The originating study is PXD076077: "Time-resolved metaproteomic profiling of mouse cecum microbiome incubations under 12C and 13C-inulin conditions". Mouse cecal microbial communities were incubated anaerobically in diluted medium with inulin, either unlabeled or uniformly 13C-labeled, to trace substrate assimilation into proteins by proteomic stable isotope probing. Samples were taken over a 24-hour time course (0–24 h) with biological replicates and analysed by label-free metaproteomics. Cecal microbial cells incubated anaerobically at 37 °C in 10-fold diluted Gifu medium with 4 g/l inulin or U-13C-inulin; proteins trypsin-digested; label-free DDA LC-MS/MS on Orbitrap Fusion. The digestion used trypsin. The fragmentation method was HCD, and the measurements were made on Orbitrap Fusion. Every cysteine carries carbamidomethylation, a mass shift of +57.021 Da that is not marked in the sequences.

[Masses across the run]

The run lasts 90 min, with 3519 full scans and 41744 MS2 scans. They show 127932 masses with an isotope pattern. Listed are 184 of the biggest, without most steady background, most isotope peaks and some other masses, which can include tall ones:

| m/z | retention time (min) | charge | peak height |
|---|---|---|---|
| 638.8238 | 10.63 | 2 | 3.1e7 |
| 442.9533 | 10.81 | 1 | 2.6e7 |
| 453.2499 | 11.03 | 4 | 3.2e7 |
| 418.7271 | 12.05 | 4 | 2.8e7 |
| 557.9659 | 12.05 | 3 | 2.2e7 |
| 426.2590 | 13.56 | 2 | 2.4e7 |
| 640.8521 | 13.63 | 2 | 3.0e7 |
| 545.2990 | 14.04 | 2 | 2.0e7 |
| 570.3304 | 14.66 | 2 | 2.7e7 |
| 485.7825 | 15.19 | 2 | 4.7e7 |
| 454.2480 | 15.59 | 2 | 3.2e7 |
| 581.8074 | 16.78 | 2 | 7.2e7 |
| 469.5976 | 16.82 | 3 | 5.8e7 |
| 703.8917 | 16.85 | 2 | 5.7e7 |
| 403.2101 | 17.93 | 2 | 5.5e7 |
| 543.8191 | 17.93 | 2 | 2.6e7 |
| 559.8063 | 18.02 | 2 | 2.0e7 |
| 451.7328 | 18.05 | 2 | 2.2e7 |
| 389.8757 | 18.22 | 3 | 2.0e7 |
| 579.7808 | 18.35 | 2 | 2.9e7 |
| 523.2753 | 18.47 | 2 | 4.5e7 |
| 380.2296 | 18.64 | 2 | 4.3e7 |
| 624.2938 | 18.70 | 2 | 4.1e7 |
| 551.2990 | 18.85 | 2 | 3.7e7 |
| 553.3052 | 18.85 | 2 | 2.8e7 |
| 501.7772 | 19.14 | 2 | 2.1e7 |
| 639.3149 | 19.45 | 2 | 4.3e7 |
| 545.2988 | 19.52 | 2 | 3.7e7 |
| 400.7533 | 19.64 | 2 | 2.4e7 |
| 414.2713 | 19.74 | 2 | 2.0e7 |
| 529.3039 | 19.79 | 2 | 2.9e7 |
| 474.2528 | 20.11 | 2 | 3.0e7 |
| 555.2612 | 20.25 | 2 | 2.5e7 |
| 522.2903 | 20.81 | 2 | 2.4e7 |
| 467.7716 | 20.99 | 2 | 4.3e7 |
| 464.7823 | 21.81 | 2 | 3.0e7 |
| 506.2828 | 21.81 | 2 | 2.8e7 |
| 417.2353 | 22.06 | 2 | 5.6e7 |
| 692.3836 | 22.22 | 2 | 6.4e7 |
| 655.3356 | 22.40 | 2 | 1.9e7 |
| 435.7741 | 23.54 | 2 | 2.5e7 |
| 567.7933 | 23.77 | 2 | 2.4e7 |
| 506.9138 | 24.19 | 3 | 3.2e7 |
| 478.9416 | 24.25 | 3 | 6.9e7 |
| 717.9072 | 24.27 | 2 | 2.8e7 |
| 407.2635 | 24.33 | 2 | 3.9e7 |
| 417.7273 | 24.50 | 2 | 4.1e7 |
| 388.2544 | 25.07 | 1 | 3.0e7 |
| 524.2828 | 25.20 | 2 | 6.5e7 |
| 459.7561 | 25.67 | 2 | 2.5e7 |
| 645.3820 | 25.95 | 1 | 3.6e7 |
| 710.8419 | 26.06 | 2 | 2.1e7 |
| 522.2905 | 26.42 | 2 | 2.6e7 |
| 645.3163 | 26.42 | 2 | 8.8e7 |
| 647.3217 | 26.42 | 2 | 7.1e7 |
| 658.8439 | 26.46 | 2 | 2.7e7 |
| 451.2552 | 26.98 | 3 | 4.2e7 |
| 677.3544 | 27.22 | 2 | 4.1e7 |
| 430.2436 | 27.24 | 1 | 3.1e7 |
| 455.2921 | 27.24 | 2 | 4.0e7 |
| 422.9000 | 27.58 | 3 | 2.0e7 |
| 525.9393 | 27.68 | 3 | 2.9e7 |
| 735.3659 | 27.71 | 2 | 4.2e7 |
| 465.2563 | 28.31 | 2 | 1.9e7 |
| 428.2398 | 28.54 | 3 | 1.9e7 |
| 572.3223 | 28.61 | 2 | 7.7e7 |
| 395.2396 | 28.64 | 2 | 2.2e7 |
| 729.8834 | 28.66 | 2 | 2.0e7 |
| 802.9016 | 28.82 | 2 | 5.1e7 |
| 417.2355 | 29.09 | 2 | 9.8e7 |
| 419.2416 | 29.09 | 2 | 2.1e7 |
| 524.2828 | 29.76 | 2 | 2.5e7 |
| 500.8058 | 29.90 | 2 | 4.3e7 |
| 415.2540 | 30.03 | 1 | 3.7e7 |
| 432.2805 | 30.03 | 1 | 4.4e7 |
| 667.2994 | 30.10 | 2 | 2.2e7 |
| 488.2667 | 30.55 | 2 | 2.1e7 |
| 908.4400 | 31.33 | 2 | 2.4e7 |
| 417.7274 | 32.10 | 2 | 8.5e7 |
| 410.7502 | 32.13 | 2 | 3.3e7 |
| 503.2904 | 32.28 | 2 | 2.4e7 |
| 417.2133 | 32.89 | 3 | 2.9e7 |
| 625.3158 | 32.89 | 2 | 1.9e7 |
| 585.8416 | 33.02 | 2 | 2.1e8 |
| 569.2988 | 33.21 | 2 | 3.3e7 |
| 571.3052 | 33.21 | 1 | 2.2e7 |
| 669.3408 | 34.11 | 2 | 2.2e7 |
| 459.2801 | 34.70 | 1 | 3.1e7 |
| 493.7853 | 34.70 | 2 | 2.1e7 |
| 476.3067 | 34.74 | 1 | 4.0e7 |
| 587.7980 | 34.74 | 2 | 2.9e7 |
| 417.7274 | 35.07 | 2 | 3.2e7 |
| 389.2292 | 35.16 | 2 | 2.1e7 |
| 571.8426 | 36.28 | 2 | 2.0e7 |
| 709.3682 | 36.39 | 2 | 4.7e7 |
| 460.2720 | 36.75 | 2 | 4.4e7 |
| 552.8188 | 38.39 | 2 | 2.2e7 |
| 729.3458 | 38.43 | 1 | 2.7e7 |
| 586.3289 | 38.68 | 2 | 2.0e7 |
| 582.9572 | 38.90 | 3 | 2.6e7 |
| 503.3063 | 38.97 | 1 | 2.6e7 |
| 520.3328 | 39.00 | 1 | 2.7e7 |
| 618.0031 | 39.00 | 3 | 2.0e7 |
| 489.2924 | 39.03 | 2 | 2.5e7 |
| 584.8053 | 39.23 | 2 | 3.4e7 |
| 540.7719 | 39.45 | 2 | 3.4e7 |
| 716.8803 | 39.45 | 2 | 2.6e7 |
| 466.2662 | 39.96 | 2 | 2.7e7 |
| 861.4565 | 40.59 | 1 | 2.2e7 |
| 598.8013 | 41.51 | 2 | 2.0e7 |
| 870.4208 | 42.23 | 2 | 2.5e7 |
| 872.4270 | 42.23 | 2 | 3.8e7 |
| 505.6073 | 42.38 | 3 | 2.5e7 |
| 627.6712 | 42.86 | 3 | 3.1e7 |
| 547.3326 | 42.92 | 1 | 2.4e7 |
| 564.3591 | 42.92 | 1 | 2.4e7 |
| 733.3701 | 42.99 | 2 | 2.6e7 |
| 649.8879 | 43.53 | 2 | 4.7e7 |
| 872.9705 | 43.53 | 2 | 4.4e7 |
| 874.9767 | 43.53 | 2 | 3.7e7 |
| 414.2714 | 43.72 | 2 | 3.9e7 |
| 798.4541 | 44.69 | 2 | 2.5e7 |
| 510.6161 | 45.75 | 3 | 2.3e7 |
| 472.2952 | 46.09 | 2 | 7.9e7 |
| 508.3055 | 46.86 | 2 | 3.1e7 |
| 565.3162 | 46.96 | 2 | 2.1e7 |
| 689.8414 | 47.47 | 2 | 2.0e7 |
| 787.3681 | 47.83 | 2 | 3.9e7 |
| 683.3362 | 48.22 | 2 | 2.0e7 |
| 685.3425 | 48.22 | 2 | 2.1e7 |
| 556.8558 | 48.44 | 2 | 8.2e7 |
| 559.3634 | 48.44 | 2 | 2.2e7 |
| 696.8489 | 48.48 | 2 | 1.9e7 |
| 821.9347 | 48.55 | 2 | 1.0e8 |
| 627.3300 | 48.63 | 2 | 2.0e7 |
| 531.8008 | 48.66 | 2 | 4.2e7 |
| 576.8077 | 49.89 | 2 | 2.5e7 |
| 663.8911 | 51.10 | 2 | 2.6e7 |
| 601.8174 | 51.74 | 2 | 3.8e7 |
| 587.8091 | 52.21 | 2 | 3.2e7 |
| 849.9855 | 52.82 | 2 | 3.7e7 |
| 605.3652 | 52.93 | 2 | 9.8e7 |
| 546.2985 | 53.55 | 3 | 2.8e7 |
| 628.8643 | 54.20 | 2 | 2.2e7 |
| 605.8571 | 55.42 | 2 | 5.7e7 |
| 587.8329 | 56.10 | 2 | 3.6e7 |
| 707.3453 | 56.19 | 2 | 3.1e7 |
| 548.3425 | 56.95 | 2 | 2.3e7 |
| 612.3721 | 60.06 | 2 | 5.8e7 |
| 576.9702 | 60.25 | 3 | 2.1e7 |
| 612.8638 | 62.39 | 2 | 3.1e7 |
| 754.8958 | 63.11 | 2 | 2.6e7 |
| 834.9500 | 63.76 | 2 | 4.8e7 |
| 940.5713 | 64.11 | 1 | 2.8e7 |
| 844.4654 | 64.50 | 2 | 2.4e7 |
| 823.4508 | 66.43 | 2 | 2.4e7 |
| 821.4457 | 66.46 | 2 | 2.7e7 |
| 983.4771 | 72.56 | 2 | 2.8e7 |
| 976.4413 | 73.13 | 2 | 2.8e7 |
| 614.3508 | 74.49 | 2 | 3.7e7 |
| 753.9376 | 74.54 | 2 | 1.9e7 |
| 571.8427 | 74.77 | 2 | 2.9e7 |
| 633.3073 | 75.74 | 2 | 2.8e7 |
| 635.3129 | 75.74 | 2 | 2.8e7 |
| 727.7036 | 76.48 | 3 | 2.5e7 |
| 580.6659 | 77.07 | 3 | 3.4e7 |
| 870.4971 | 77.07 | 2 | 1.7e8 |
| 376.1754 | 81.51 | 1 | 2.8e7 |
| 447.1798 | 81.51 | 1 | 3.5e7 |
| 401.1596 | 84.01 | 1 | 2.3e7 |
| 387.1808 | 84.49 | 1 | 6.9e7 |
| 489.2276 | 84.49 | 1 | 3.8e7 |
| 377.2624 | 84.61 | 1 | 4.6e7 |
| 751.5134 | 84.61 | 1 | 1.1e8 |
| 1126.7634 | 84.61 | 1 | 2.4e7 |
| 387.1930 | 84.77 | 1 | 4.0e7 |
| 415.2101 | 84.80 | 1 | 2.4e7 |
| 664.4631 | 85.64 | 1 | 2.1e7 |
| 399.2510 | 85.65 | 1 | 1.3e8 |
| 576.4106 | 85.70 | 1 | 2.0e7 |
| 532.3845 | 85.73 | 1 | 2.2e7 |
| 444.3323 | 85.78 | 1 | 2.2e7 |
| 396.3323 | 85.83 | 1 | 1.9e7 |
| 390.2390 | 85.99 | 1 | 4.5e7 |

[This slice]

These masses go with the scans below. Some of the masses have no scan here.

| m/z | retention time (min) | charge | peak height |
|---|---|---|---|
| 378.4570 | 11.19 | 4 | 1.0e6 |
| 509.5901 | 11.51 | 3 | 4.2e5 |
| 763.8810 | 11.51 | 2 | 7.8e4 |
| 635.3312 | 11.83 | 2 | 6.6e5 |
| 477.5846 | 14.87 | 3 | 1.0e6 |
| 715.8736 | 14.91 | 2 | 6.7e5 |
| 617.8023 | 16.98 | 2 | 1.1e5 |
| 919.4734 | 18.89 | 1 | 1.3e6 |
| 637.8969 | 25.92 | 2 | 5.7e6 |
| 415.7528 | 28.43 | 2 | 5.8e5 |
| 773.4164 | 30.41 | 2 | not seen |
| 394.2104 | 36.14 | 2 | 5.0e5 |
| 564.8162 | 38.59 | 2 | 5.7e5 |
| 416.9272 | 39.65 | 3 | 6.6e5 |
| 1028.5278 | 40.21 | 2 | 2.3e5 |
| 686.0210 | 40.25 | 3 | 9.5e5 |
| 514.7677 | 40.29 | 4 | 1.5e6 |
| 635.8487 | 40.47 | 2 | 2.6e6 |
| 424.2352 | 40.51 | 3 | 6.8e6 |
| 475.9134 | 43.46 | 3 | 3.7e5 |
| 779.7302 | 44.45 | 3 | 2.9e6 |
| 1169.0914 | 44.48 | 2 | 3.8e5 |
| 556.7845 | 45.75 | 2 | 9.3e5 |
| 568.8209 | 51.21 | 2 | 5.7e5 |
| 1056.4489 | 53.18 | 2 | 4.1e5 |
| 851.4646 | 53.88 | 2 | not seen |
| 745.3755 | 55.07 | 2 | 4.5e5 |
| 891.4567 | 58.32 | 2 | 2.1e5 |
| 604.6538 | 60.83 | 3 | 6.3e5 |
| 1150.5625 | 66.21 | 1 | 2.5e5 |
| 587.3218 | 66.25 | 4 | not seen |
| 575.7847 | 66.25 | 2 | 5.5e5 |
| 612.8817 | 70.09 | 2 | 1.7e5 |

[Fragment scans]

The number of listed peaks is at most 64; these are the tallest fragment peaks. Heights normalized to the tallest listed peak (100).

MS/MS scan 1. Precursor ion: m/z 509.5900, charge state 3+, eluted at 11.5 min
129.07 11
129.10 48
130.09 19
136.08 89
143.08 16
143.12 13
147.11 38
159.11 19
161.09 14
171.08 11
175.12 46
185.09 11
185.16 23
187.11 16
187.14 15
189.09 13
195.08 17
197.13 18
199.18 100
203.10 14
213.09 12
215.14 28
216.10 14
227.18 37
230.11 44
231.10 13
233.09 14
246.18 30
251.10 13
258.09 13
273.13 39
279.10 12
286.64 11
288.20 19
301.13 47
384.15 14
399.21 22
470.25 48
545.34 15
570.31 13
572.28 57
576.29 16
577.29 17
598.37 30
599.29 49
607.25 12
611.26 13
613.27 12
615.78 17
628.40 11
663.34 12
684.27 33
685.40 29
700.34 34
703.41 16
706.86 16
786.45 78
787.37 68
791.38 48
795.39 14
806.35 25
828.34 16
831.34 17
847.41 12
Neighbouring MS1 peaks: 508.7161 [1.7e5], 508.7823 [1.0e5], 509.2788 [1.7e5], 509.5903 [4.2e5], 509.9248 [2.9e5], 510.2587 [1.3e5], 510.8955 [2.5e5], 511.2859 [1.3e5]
Assignments: y1-H2O 129.10, y1 147.11, y5-H2O 598.37, y6-H2O 685.40, y1-NH3 130.09, y13++ 706.86, y6 703.41, y4 545.34, y10++ 570.31, y12++ 663.34
Sequence: NSADHGLESAELRK
Match probability: 90%

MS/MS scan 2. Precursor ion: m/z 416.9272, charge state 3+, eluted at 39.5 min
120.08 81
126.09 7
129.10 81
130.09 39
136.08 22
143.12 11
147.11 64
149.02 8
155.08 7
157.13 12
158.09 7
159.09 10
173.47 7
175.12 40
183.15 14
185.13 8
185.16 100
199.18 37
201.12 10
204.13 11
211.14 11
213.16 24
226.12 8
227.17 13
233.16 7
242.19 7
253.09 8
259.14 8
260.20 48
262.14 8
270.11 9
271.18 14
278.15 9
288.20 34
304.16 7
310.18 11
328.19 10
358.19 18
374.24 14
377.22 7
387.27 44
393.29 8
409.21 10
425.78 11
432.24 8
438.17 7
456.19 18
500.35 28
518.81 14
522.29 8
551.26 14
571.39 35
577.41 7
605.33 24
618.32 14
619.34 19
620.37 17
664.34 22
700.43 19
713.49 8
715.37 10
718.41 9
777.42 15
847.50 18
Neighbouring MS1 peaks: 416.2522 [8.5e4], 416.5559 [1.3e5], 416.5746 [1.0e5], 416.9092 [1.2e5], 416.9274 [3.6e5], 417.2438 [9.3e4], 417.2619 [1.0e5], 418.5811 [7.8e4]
Assignments: a2 185.16, y1-H2O 129.10, y1 147.11, y2 260.20, y1-NH3 130.09, b2 213.16, y9++ 518.81, y7++ 425.78, y6 713.49, y2-H2O 242.19, internal ADHN 438.17
Sequence: VIADHNLLLIK
Match probability: 99%

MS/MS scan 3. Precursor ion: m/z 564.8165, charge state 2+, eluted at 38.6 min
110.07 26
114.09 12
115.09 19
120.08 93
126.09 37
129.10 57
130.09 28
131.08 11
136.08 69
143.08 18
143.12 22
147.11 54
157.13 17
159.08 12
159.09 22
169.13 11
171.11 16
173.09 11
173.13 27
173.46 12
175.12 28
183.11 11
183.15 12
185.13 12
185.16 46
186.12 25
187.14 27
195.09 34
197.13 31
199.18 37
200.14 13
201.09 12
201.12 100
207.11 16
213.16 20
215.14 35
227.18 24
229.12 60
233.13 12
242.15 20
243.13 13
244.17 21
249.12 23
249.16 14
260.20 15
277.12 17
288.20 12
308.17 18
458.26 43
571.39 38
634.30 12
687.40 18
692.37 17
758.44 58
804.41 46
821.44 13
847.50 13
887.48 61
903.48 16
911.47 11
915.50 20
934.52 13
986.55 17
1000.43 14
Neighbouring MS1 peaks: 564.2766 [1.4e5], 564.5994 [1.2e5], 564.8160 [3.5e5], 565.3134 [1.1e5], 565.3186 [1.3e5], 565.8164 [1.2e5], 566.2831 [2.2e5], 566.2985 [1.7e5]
Assignments: nothing assigned
Sequence: unidentified

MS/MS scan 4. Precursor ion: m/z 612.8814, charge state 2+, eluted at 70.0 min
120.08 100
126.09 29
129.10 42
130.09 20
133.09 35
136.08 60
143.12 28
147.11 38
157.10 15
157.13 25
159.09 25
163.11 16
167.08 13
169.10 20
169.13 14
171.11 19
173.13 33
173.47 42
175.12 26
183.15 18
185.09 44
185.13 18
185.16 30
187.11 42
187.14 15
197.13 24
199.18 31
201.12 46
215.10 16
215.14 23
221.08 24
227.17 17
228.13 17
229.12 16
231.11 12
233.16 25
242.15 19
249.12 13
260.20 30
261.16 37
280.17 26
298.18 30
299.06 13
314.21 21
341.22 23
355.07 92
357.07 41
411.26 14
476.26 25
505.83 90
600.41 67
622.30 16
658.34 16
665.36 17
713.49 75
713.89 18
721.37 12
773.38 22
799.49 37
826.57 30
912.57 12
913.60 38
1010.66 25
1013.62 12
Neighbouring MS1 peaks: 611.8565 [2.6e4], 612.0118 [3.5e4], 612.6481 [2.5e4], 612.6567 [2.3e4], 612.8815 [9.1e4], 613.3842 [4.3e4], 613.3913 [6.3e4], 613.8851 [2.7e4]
Assignments: y10++ 505.83, y7 713.49, y6 600.41, a2 187.11, y1-H2O 129.10, y9 913.60, y1 147.11, internal PSI 298.18, y8 826.57, y2 260.20, internal PSI-H2O 280.17, y10 1010.66, internal ILGG 341.22, internal SIL 314.21, y1-NH3 130.09, internal LGG 228.13, b2 215.10, internal PSIL 411.26
Sequence: VDPSILGGIILK
Match probability: 99%

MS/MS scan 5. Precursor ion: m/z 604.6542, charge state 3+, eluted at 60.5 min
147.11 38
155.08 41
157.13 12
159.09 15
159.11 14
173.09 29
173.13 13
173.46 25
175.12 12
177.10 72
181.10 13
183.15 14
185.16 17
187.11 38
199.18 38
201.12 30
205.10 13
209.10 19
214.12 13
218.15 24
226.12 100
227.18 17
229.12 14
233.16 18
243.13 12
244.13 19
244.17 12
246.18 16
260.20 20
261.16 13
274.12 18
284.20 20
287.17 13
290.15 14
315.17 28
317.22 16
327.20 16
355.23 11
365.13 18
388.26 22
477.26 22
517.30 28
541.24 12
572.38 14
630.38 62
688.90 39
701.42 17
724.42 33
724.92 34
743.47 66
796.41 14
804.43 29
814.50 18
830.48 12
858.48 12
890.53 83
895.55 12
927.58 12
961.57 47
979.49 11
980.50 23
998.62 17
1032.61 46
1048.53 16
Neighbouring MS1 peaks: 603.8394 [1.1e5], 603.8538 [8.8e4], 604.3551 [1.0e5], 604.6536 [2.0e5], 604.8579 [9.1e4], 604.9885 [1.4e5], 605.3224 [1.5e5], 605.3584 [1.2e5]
Assignments: nothing assigned
Sequence: no reliable match

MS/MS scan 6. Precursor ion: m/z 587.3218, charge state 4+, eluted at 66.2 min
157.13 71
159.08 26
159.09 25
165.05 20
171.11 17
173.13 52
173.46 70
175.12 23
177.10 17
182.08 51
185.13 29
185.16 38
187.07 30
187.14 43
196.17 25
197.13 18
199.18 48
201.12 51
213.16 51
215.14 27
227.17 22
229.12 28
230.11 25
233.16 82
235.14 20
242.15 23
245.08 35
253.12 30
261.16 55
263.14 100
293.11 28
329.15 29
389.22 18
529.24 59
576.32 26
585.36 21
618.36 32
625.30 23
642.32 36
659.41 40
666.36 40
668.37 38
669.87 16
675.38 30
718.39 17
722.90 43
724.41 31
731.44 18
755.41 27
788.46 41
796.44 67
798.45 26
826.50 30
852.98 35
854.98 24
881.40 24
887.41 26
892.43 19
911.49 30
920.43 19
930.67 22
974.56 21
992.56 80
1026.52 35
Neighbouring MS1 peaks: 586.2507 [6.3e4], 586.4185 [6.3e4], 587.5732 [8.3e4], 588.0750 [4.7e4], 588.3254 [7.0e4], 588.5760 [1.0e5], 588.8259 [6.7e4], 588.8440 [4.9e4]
Assignments: y14++ 796.44, b5 529.24, y13++ 722.90, y12++ 666.36, b6 642.32, y15++ 852.98, y6 618.36, b7 755.41, b2 230.11, b6-NH3 625.30, y9 974.56, y7 731.44
Sequence: TQQNGIIFIDEIDKITAGNKK
Match probability: 90%

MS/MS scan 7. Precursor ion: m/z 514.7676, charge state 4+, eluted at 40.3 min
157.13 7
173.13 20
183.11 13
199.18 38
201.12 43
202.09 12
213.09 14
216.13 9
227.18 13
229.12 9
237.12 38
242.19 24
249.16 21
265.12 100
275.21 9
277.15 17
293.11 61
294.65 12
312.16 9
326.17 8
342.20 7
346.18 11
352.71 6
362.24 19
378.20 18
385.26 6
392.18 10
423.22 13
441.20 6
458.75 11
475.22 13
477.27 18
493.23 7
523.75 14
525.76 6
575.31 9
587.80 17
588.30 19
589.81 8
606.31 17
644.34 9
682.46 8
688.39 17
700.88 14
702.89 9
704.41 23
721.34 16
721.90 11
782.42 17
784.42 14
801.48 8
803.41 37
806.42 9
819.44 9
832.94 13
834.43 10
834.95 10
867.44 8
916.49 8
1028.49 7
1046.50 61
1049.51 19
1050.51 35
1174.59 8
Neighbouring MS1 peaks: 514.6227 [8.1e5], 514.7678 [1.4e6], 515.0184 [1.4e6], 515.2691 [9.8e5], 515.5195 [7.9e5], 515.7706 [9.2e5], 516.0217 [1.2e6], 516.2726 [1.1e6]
Assignments: a2 265.12, y9 1046.50, b2 293.11, internal VT 201.12, internal II-CO 199.18, internal IK 242.19, internal YI-CO 249.16, internal VT-CO 173.13, y5-H2O 588.30, y3 362.24, internal TYI 378.20, y4 477.27, y5 606.31, y13++ 782.42, internal YI 277.15, y10++ 587.80, y6 721.34, y9++ 523.75, internal PD 213.09, y12++ 700.88, y14++ 832.94, internal VT-H2O 183.11, internal II 227.18, y5-H2O++ 294.65, b3 392.18, y2 275.21, internal EV 229.12, internal SK 216.13, y11++ 644.34, y10 1174.59, internal PDI 326.17, y9-H2O 1028.49, b4 493.23, internal PDID 441.20
Sequence: YEVTYIIKPDIDEDSKK
Match probability: 99%

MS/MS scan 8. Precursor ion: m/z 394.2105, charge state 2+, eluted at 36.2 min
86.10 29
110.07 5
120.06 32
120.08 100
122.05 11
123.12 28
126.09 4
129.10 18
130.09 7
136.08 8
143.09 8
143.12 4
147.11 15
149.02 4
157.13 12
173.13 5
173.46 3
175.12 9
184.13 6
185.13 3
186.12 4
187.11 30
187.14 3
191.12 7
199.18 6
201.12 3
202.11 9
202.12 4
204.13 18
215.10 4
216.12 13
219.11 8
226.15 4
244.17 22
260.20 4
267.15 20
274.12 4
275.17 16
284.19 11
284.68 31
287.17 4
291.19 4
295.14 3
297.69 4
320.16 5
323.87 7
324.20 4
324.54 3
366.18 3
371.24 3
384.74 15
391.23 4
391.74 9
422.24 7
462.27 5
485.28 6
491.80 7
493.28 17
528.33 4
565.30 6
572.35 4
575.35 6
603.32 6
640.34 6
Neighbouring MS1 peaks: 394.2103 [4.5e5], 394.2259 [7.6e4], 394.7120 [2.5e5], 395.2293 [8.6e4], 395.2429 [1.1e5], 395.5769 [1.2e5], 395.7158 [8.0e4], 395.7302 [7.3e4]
Assignments: immonium F 120.08, y2-NH3 187.11, a2 267.15, y1-H2O 129.10, y2 204.13, y5 493.28, y3 275.17, y1 147.11, y4 422.24, y1-NH3 130.09, y6 640.34, y2-H2O 186.12, b3 366.18, b2 295.14
Sequence: FFAFAGK
Match probability: 99%

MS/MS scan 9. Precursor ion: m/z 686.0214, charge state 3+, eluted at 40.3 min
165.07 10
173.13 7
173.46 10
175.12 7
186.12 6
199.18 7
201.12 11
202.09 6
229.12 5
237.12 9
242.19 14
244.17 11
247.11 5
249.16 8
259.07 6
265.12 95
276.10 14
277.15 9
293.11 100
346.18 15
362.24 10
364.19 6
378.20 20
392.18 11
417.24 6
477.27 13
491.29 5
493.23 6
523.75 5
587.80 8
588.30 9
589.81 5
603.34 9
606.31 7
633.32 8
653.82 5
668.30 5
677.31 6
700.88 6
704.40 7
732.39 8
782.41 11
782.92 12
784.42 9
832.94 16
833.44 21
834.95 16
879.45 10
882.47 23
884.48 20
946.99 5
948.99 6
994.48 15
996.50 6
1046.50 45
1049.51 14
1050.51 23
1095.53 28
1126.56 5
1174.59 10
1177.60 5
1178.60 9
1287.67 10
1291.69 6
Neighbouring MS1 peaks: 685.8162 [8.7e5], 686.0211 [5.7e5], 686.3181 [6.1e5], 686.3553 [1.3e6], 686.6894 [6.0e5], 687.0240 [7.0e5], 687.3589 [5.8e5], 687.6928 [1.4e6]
Same neutral mass as scan 7, at another charge and at about the same time. Recurring here: scan 7's y5, y9, y9++, y10, y10++, y12++, y13++ and y14++.
Assignments: b2 293.11, a2 265.12, y9 1046.50, y14++ isotope 833.44, internal TYI 378.20, y14++ 832.94, internal IK 242.19, y4 477.27, y13++ isotope 782.92, internal VT 201.12, y13++ 782.41, b3 392.18, y10 1174.59, y3 362.24, y11 1287.67, internal YI 277.15, y5-H2O 588.30, internal YI-CO 249.16, y10++ 587.80, y5 606.31, internal VT-CO 173.13, y12++ 700.88, a3 364.19, b4 493.23, y16++ 946.99, y9++ 523.75, internal TYII 491.29, internal EV 229.12
Sequence: YEVTYIIKPDIDEDSKK
Match probability: 99%

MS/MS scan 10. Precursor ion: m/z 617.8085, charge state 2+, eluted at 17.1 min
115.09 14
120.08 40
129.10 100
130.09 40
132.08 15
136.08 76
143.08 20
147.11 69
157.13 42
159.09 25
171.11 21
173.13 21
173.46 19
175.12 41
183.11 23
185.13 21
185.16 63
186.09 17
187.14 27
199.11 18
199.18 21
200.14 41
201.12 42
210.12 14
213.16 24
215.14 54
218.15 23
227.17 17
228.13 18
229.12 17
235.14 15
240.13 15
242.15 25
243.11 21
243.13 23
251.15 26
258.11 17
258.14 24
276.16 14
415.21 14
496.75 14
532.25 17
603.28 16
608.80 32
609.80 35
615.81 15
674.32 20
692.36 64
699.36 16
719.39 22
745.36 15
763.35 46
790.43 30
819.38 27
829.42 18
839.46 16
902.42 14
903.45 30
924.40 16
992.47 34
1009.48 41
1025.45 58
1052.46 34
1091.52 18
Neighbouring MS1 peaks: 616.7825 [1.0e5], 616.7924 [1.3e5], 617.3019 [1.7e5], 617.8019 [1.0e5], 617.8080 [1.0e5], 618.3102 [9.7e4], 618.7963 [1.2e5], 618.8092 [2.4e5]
Assignments: y1-H2O 129.10, immonium Y 136.08, y1 147.11, y6 692.36, a2 215.14, y2-NH3 201.12, y2-H2O 200.14, y1-NH3 130.09, parent-H2O++ 608.80, b2 243.13, y2 218.15, y7 829.42, y8++ 496.75, y7++ 415.21
Sequence: EIYHPDYVAK
Match probability: 99%

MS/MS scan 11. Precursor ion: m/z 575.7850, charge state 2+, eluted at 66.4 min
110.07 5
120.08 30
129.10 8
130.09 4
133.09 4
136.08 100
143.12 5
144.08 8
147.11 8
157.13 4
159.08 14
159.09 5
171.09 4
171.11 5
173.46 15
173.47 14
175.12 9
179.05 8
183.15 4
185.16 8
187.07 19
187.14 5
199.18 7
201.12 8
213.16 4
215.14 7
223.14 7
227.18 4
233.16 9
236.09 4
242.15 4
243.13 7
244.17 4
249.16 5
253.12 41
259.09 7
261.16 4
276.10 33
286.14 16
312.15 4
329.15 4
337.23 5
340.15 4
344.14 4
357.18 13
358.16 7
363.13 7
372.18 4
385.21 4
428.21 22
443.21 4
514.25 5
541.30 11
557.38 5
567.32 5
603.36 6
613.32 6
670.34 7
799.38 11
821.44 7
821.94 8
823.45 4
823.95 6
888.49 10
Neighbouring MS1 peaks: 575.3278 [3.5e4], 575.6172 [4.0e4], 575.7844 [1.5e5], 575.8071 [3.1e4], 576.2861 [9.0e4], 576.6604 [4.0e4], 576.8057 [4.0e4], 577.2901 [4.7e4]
Assignments: immonium Y 136.08, y2 253.12, b5 428.21, b2 187.07, b3 286.14, a2 159.08, b4 357.18, b8 799.38, b6 541.30, internal EE 259.09, internal EEV 358.16, b7 670.34, internal IE 243.13, internal IE-CO 215.14, internal AV 171.11, internal AV-CO 143.12, internal IEE 372.18, internal AVA 242.15, internal AAIE 385.21, internal EEV-H2O 340.15, internal AIEE 443.21
Sequence: DAVAAIEEVYA
Match probability: 99%

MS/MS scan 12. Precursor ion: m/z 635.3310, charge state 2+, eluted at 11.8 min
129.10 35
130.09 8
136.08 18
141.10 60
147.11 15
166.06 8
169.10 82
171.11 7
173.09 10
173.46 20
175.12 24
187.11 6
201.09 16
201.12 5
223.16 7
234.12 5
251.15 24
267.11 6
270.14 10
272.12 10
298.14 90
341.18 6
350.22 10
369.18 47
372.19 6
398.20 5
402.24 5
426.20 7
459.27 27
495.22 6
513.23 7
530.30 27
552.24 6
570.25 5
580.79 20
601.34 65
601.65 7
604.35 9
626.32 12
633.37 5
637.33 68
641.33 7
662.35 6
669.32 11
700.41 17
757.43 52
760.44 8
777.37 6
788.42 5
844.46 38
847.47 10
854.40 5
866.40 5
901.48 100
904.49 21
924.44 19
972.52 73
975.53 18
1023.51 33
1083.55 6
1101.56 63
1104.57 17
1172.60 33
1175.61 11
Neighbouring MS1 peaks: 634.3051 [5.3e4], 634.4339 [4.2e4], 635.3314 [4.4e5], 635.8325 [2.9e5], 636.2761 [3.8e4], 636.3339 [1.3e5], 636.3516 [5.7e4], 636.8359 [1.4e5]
Assignments: y11 901.48, b3 298.14, b2 169.10, y12 972.52, y7 601.34, y13 1101.56, a2 141.10, y9 757.43, b4 369.18, y10 844.46, y14 1172.60, y5 459.27, y6 530.30, y1 175.12, y8 700.41, internal AE 201.09, parent-H2O++ 626.32, b8 669.32, internal AEA 272.12, internal AE-CO 173.09, a3 270.14, b5 426.20, a8 641.33, b6 513.23, internal VA 171.11, a4 341.18, b7-H2O 552.24, b6-H2O 495.22, y13-H2O 1083.55, b7 570.25, y4 402.24, a5 398.20
Sequence: PAEAGSGVAAGGAVR
Match probability: 99%

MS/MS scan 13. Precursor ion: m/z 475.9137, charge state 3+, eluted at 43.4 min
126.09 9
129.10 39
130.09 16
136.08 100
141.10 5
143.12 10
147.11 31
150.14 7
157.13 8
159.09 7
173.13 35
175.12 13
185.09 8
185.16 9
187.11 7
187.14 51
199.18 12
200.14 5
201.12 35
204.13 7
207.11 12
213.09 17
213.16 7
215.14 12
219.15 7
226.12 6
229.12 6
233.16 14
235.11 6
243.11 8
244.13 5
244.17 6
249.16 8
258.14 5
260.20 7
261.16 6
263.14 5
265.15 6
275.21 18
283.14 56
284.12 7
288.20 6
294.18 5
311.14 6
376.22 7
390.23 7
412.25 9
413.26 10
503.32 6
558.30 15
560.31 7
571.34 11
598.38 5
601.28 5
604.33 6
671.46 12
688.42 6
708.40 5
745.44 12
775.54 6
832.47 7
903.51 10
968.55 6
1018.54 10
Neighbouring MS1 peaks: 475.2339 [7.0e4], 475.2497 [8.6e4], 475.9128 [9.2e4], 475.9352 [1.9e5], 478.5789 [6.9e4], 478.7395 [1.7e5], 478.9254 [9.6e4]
Assignments: immonium Y 136.08, a2 283.14, y1-H2O 129.10, y1 147.11, y2 275.21, y1-NH3 130.09, y10++ 558.30, y6 745.44, y8 903.51, y9 1018.54, internal PDA 284.12, y7 832.47, y3 390.23, y3-NH3++ 187.11, b2 311.14, y4 503.32
Sequence: FYPDASELLDKK
Match probability: 99%

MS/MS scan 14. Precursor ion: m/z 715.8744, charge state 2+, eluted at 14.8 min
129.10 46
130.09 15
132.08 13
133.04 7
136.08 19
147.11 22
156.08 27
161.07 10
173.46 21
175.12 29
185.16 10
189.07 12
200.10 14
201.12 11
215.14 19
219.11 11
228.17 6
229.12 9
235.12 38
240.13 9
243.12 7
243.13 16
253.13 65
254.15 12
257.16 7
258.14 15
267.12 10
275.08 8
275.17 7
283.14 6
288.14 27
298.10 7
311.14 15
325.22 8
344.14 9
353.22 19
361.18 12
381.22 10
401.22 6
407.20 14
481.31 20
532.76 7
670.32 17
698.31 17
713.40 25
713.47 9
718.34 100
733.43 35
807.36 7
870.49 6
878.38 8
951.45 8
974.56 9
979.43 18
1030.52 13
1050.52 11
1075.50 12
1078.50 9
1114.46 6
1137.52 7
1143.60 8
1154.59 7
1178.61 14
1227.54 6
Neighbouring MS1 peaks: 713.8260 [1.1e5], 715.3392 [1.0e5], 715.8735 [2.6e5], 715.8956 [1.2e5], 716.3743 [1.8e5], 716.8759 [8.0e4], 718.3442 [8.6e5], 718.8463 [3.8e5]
Assignments: y2 253.13, y2-H2O 235.12, y7 733.43, y1 156.08, b3 288.14, internal PGVVK 481.31, internal PGVV 353.22, b6 698.31, a6 670.32, b11 1178.61, y9 1030.52, b2 189.07, internal PGV 254.15, b10 1050.52, a2 161.07, y3 381.22, b9 951.45, internal VKP 325.22, y10 1143.60, immonium C(cam) 133.04, y8 870.49, b4 401.22
Sequence: GMVICHPGVVKPH
Match probability: 99%

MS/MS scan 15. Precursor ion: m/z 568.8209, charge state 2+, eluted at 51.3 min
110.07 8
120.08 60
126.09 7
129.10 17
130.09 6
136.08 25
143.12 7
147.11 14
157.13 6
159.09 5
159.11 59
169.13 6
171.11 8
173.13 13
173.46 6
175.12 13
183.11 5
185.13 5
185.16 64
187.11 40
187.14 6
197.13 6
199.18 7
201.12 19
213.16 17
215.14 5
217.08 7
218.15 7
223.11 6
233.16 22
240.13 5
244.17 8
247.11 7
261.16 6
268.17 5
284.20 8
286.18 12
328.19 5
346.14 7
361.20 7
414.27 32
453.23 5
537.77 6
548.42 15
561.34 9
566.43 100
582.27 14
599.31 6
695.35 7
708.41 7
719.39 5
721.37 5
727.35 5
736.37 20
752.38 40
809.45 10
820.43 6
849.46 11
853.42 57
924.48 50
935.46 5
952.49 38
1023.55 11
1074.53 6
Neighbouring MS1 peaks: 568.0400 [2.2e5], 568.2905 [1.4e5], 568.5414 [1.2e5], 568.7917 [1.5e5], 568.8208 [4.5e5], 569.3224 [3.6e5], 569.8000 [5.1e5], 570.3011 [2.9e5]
Assignments: a2 185.16, immonium F 120.08, y8 924.48, y4 414.27, y2-NH3 201.12, b2 213.16, y1-H2O 129.10, y1 147.11, y7 809.45, y5 561.34, y2 218.15, y6 708.41, y1-NH3 130.09, internal PVA 268.17, b3 328.19
Sequence: VIDTFFPVAK
Match probability: 50%
Other contenders: VLDTFFPVAK (confidence 50%)

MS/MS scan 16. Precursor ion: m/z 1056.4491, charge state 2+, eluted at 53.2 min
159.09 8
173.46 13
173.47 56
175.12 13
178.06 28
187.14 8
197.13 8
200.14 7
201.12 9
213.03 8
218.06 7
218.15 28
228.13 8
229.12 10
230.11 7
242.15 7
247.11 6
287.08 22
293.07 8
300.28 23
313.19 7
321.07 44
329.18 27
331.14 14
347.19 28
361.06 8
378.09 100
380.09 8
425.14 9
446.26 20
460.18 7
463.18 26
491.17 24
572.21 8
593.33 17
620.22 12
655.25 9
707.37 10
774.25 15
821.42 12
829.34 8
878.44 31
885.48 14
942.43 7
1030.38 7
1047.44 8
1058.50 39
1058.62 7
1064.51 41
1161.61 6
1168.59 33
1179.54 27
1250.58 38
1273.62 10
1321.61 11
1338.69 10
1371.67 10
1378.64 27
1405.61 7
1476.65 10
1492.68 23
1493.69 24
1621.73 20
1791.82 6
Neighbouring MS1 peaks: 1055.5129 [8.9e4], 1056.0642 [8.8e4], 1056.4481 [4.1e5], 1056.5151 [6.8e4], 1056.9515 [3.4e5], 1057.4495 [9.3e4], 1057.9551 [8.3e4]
Assignments: b3 378.09, b2 321.07, y9 1064.51, y11 1250.58, y8 878.44, y2 218.15, y3 347.19, y13 1378.64, y10 1179.54, y3-H2O 329.18, a4 463.18, b4 491.17, y14 isotope 1493.69, y14 1492.68, y4 446.26, y15 1621.73, y5 593.33, b7-NH3 774.25, internal CGL 331.14, b5 620.22, y7 821.42, y12 1321.61, internal VE 229.12, y6 707.37, y2-NH3 201.12, parent-H2O++ 1047.44, a2 293.07, immonium W 159.09, internal CG 218.06, internal CGLE 460.18, y2-H2O 200.14, y17 1791.82
Sequence: CCGLENGAADWGNNFVEAK
Match probability: 99%

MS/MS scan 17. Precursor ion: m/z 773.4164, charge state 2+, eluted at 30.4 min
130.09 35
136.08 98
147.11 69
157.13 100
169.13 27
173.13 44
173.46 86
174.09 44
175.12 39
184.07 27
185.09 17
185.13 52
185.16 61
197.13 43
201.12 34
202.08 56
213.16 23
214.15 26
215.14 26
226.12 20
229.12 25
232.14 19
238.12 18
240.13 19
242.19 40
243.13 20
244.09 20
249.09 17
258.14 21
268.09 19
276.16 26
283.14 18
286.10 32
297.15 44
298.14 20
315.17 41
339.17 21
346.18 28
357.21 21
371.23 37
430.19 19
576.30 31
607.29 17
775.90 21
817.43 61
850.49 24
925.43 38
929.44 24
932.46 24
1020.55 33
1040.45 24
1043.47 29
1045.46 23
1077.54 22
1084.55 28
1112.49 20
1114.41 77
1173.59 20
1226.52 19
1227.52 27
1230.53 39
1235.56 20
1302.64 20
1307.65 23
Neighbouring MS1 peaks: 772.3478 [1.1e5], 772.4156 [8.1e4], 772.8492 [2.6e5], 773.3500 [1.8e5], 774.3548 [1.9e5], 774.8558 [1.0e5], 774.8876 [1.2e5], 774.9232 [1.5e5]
Assignments: y1 147.11, y7 817.43, b2 242.19, b3 371.23, y1-NH3 130.09, y2 276.16, y8 932.46, y2-H2O 258.14, y11 1302.64, y10 1173.59, y5 607.29
Sequence: LKEIQDPLTTEEK at M+2
Match probability: 99%

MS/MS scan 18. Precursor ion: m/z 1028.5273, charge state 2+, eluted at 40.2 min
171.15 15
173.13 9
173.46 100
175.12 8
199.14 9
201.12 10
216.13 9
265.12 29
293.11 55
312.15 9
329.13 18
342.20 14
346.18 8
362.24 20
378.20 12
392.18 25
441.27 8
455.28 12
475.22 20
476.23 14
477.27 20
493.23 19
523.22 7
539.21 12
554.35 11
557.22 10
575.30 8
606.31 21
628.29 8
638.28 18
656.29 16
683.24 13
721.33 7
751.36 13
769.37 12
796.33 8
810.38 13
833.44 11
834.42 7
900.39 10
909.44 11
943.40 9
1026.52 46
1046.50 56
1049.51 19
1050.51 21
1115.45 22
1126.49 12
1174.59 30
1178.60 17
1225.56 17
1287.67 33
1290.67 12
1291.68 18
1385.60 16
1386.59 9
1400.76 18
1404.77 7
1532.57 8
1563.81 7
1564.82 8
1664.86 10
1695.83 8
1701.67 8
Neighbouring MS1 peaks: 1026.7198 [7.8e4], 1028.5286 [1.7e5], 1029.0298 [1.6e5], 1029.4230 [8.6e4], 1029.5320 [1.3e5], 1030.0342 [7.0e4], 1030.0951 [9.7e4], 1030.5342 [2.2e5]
Same neutral mass as scan 7, in a different charge state and at about the same time. The peaks in common include that scan's b3, b4, y3, y4, y5, y6, y9 and y10.
Assignments: y9 1046.50, b2 293.11, y11 1287.67, y10 1174.59, a2 265.12, b3 392.18, y5 606.31, y3 362.24, b4-H2O 475.22, y4 477.27, b4 493.23, b5-H2O 638.28, y12 1400.76, b5 656.29, b6-H2O 751.36, internal TYI 378.20, b6 769.37, internal VT 201.12, y14 1664.86, internal SK 216.13, internal VT-CO 173.13, a5 628.29, y13 isotope 1564.82, y13 1563.81, y7 834.42, y6 721.33
Sequence: YEVTYIIKPDIDEDSKK
Match probability: 99%

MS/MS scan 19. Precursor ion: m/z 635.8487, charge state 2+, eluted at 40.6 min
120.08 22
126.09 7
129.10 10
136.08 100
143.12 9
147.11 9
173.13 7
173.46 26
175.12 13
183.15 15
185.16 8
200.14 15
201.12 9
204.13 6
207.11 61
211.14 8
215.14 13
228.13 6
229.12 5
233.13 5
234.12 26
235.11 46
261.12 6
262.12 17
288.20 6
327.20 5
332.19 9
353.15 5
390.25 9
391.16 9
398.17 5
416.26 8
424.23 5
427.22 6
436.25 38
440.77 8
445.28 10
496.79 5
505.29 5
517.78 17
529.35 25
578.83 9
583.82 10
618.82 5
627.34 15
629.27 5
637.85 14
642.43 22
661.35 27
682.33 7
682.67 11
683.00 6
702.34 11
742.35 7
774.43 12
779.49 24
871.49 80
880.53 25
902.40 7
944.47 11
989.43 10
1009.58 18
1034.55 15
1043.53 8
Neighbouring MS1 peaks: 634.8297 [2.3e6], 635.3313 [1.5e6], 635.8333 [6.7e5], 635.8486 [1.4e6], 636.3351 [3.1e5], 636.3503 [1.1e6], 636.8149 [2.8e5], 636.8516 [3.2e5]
Assignments: a2 234.12, y7 880.53, y4 529.35, y6 779.49, y5 642.43, immonium F 120.08, y8 1009.58, b2 262.12, parent-NH3++ 627.34, y1 175.12, b3 391.16, y9++ 578.83, y6++ 390.25, y7++ 440.77, y3 416.26, b6 742.35, y2 288.20, y8++ 505.29, b5 629.27
Sequence: NFETHILQIR
Match probability: 99%

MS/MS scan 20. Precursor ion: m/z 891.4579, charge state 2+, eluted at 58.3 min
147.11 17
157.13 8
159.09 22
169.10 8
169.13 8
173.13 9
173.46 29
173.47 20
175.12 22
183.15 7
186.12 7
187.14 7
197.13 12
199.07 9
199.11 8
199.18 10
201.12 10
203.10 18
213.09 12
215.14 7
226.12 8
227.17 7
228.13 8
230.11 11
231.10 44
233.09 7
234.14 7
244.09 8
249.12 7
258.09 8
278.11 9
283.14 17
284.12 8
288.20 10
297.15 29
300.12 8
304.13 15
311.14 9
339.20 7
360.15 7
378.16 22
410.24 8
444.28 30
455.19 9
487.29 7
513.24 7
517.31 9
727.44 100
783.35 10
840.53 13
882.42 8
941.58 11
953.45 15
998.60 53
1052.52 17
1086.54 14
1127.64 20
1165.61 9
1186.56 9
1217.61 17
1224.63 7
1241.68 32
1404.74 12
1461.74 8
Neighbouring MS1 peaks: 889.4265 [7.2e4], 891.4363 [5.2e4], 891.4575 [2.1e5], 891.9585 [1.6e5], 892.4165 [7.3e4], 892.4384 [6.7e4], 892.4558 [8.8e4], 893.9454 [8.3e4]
Assignments: y6 727.44, b2 231.10, y11 1241.68, b3 378.16, y1 175.12, a2 203.10, y7 840.53, y12 1404.74, b2-H2O 213.09, y2 288.20, y4 517.31, internal PLQ 339.20, b3-H2O 360.15
Sequence: TEFYSE(+14.02)GNIPLQTLR
Match probability: 85%
Other contenders: another sequence or form (confidence 15%)

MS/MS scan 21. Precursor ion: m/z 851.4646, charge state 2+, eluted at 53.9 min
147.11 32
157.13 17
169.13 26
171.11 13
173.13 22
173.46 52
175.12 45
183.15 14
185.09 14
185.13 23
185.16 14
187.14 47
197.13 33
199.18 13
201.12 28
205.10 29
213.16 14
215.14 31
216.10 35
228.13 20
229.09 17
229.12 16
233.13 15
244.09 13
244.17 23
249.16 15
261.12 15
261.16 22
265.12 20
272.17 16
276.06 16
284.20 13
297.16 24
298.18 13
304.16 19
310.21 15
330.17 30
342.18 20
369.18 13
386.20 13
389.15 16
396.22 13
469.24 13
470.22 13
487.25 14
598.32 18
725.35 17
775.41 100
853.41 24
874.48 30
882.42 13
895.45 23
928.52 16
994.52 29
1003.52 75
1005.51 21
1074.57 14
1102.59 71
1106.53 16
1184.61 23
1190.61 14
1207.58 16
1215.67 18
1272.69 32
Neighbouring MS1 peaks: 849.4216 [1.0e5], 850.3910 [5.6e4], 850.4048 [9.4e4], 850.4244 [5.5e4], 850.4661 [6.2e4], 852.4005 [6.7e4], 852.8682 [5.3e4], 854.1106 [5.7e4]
Assignments: y7 775.41, y9 1003.52, y10 1102.59, a2 187.14, y1 175.12, b2-H2O 197.13, y12 1272.69, b2 215.14, y8 874.48, y11 1215.67, b5 487.25, b5-NH3 470.22, b5-H2O 469.24, internal NTGL 386.20
Sequence: ITNTGLVEVPMGTTLR
Match probability: 95%

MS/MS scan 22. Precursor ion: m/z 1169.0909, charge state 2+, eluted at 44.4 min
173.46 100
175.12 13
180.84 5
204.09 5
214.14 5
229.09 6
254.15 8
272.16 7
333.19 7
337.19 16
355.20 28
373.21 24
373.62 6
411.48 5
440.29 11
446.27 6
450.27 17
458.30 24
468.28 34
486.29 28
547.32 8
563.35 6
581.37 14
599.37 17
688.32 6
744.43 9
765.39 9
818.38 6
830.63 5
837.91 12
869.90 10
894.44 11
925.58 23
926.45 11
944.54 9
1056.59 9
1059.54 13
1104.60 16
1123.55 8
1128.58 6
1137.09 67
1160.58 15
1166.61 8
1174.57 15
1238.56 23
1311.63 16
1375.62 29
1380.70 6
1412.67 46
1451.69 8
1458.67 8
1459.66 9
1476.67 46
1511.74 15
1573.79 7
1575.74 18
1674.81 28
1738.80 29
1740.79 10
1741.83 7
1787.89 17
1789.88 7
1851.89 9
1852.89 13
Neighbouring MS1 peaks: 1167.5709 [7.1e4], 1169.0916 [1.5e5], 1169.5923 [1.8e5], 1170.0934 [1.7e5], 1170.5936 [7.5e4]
Assignments: parent-CH4SO++ 1137.09, y13 1476.67, y13-CH4SO 1412.67, b5-H2O 468.28, y12 1375.62, y15 1738.80, b4-H2O 355.20, y15-CH4SO 1674.81, b5 486.29, b4 373.21, a5 458.30, y11 1238.56, y14 1575.74, b6 599.37, y16-CH4SO 1787.89, y12-CH4SO 1311.63, y14-CH4SO 1511.74, parent-NH3++ 1160.58, y11-CH4SO 1174.57, b6-H2O 581.37, y16 isotope 1852.89, y1 175.12, y10-CH4SO 1059.54, y15-CH4SO++ 837.91, y8 894.44, y16++ 926.45, y15++ 869.90, b7-H2O 744.43, b9-H2O 944.54, y16 1851.89, y7 765.39, y13-NH3 1459.66, y10 1123.55, b3-H2O 254.15, y5 547.32, y13-H2O 1458.67, b3 272.16, y3 333.19, y12++ 688.32, y4 446.27
Sequence: LGTTIIYVTHDQTEAM(+15.99)TLGTR
Match probability: 99%

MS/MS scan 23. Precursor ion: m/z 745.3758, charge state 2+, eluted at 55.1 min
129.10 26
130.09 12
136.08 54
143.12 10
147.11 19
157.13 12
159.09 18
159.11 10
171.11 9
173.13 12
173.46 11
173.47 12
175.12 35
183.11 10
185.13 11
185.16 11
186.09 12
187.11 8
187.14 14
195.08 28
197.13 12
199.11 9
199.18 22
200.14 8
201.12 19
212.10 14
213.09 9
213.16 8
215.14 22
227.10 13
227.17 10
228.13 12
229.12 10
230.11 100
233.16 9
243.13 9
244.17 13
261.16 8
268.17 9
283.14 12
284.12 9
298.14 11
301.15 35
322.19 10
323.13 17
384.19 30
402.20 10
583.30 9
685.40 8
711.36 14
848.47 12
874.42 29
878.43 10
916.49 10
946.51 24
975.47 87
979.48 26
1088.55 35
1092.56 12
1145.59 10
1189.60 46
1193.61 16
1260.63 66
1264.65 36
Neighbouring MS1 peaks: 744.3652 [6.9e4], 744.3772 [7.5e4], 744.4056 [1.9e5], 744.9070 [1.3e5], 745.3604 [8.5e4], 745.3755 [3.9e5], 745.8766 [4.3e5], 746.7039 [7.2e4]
Assignments: b2 230.11, y7 975.47, y10 1260.63, immonium Y 136.08, y9 1189.60, y8 1088.55, b3 301.15, y1 175.12, b4-H2O 384.19, y6 874.42, internal TI 215.14, y5 711.36, internal TI-CO 187.14, b2-H2O 212.10, internal TI-H2O 197.13, b3-H2O 283.14, b4 402.20, y2 322.19, b3-NH3 284.12, b2-NH3 213.09, y4 583.30
Sequence: TQATITYQNFFR
Match probability: 99%

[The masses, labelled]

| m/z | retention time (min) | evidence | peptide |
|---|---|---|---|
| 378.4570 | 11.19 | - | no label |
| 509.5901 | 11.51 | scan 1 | NSADHGLESAELRK |
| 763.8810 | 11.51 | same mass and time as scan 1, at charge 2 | NSADHGLESAELRK |
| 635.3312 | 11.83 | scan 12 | PAEAGSGVAAGGAVR |
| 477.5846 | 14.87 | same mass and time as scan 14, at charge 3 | GMVICHPGVVKPH |
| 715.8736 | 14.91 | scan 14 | GMVICHPGVVKPH |
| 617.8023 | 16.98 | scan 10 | EIYHPDYVAK |
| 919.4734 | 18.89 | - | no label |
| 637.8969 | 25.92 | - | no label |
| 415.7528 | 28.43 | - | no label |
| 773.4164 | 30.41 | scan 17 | LKEIQDPLTTEEK at M+2 |
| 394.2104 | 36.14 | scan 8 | FFAFAGK |
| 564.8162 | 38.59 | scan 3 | no label |
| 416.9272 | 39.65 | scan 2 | VIADHNLLLIK |
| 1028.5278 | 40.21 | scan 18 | YEVTYIIKPDIDEDSKK |
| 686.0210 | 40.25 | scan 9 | YEVTYIIKPDIDEDSKK |
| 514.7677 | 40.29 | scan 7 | YEVTYIIKPDIDEDSKK |
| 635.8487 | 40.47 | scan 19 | NFETHILQIR |
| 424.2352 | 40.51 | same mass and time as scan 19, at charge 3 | NFETHILQIR |
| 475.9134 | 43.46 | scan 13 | FYPDASELLDKK |
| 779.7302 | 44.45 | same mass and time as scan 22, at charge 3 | LGTTIIYVTHDQTEAM(+15.99)TLGTR |
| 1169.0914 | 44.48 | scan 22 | LGTTIIYVTHDQTEAM(+15.99)TLGTR |
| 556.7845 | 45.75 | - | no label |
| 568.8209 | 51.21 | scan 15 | VIDTFFPVAK (I or L uncertain) |
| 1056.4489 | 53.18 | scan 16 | CCGLENGAADWGNNFVEAK |
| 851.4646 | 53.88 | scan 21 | ITNTGLVEVPMGTTLR |
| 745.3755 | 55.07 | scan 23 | TQATITYQNFFR |
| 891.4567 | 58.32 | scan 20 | TEFYSE(+14.02)GNIPLQTLR |
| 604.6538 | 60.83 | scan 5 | no label |
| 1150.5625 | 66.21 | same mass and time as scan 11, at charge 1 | DAVAAIEEVYA |
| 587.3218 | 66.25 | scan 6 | TQQNGIIFIDEIDKITAGNKK |
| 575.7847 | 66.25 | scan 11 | DAVAAIEEVYA |
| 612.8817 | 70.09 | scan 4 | VDPSILGGIILK |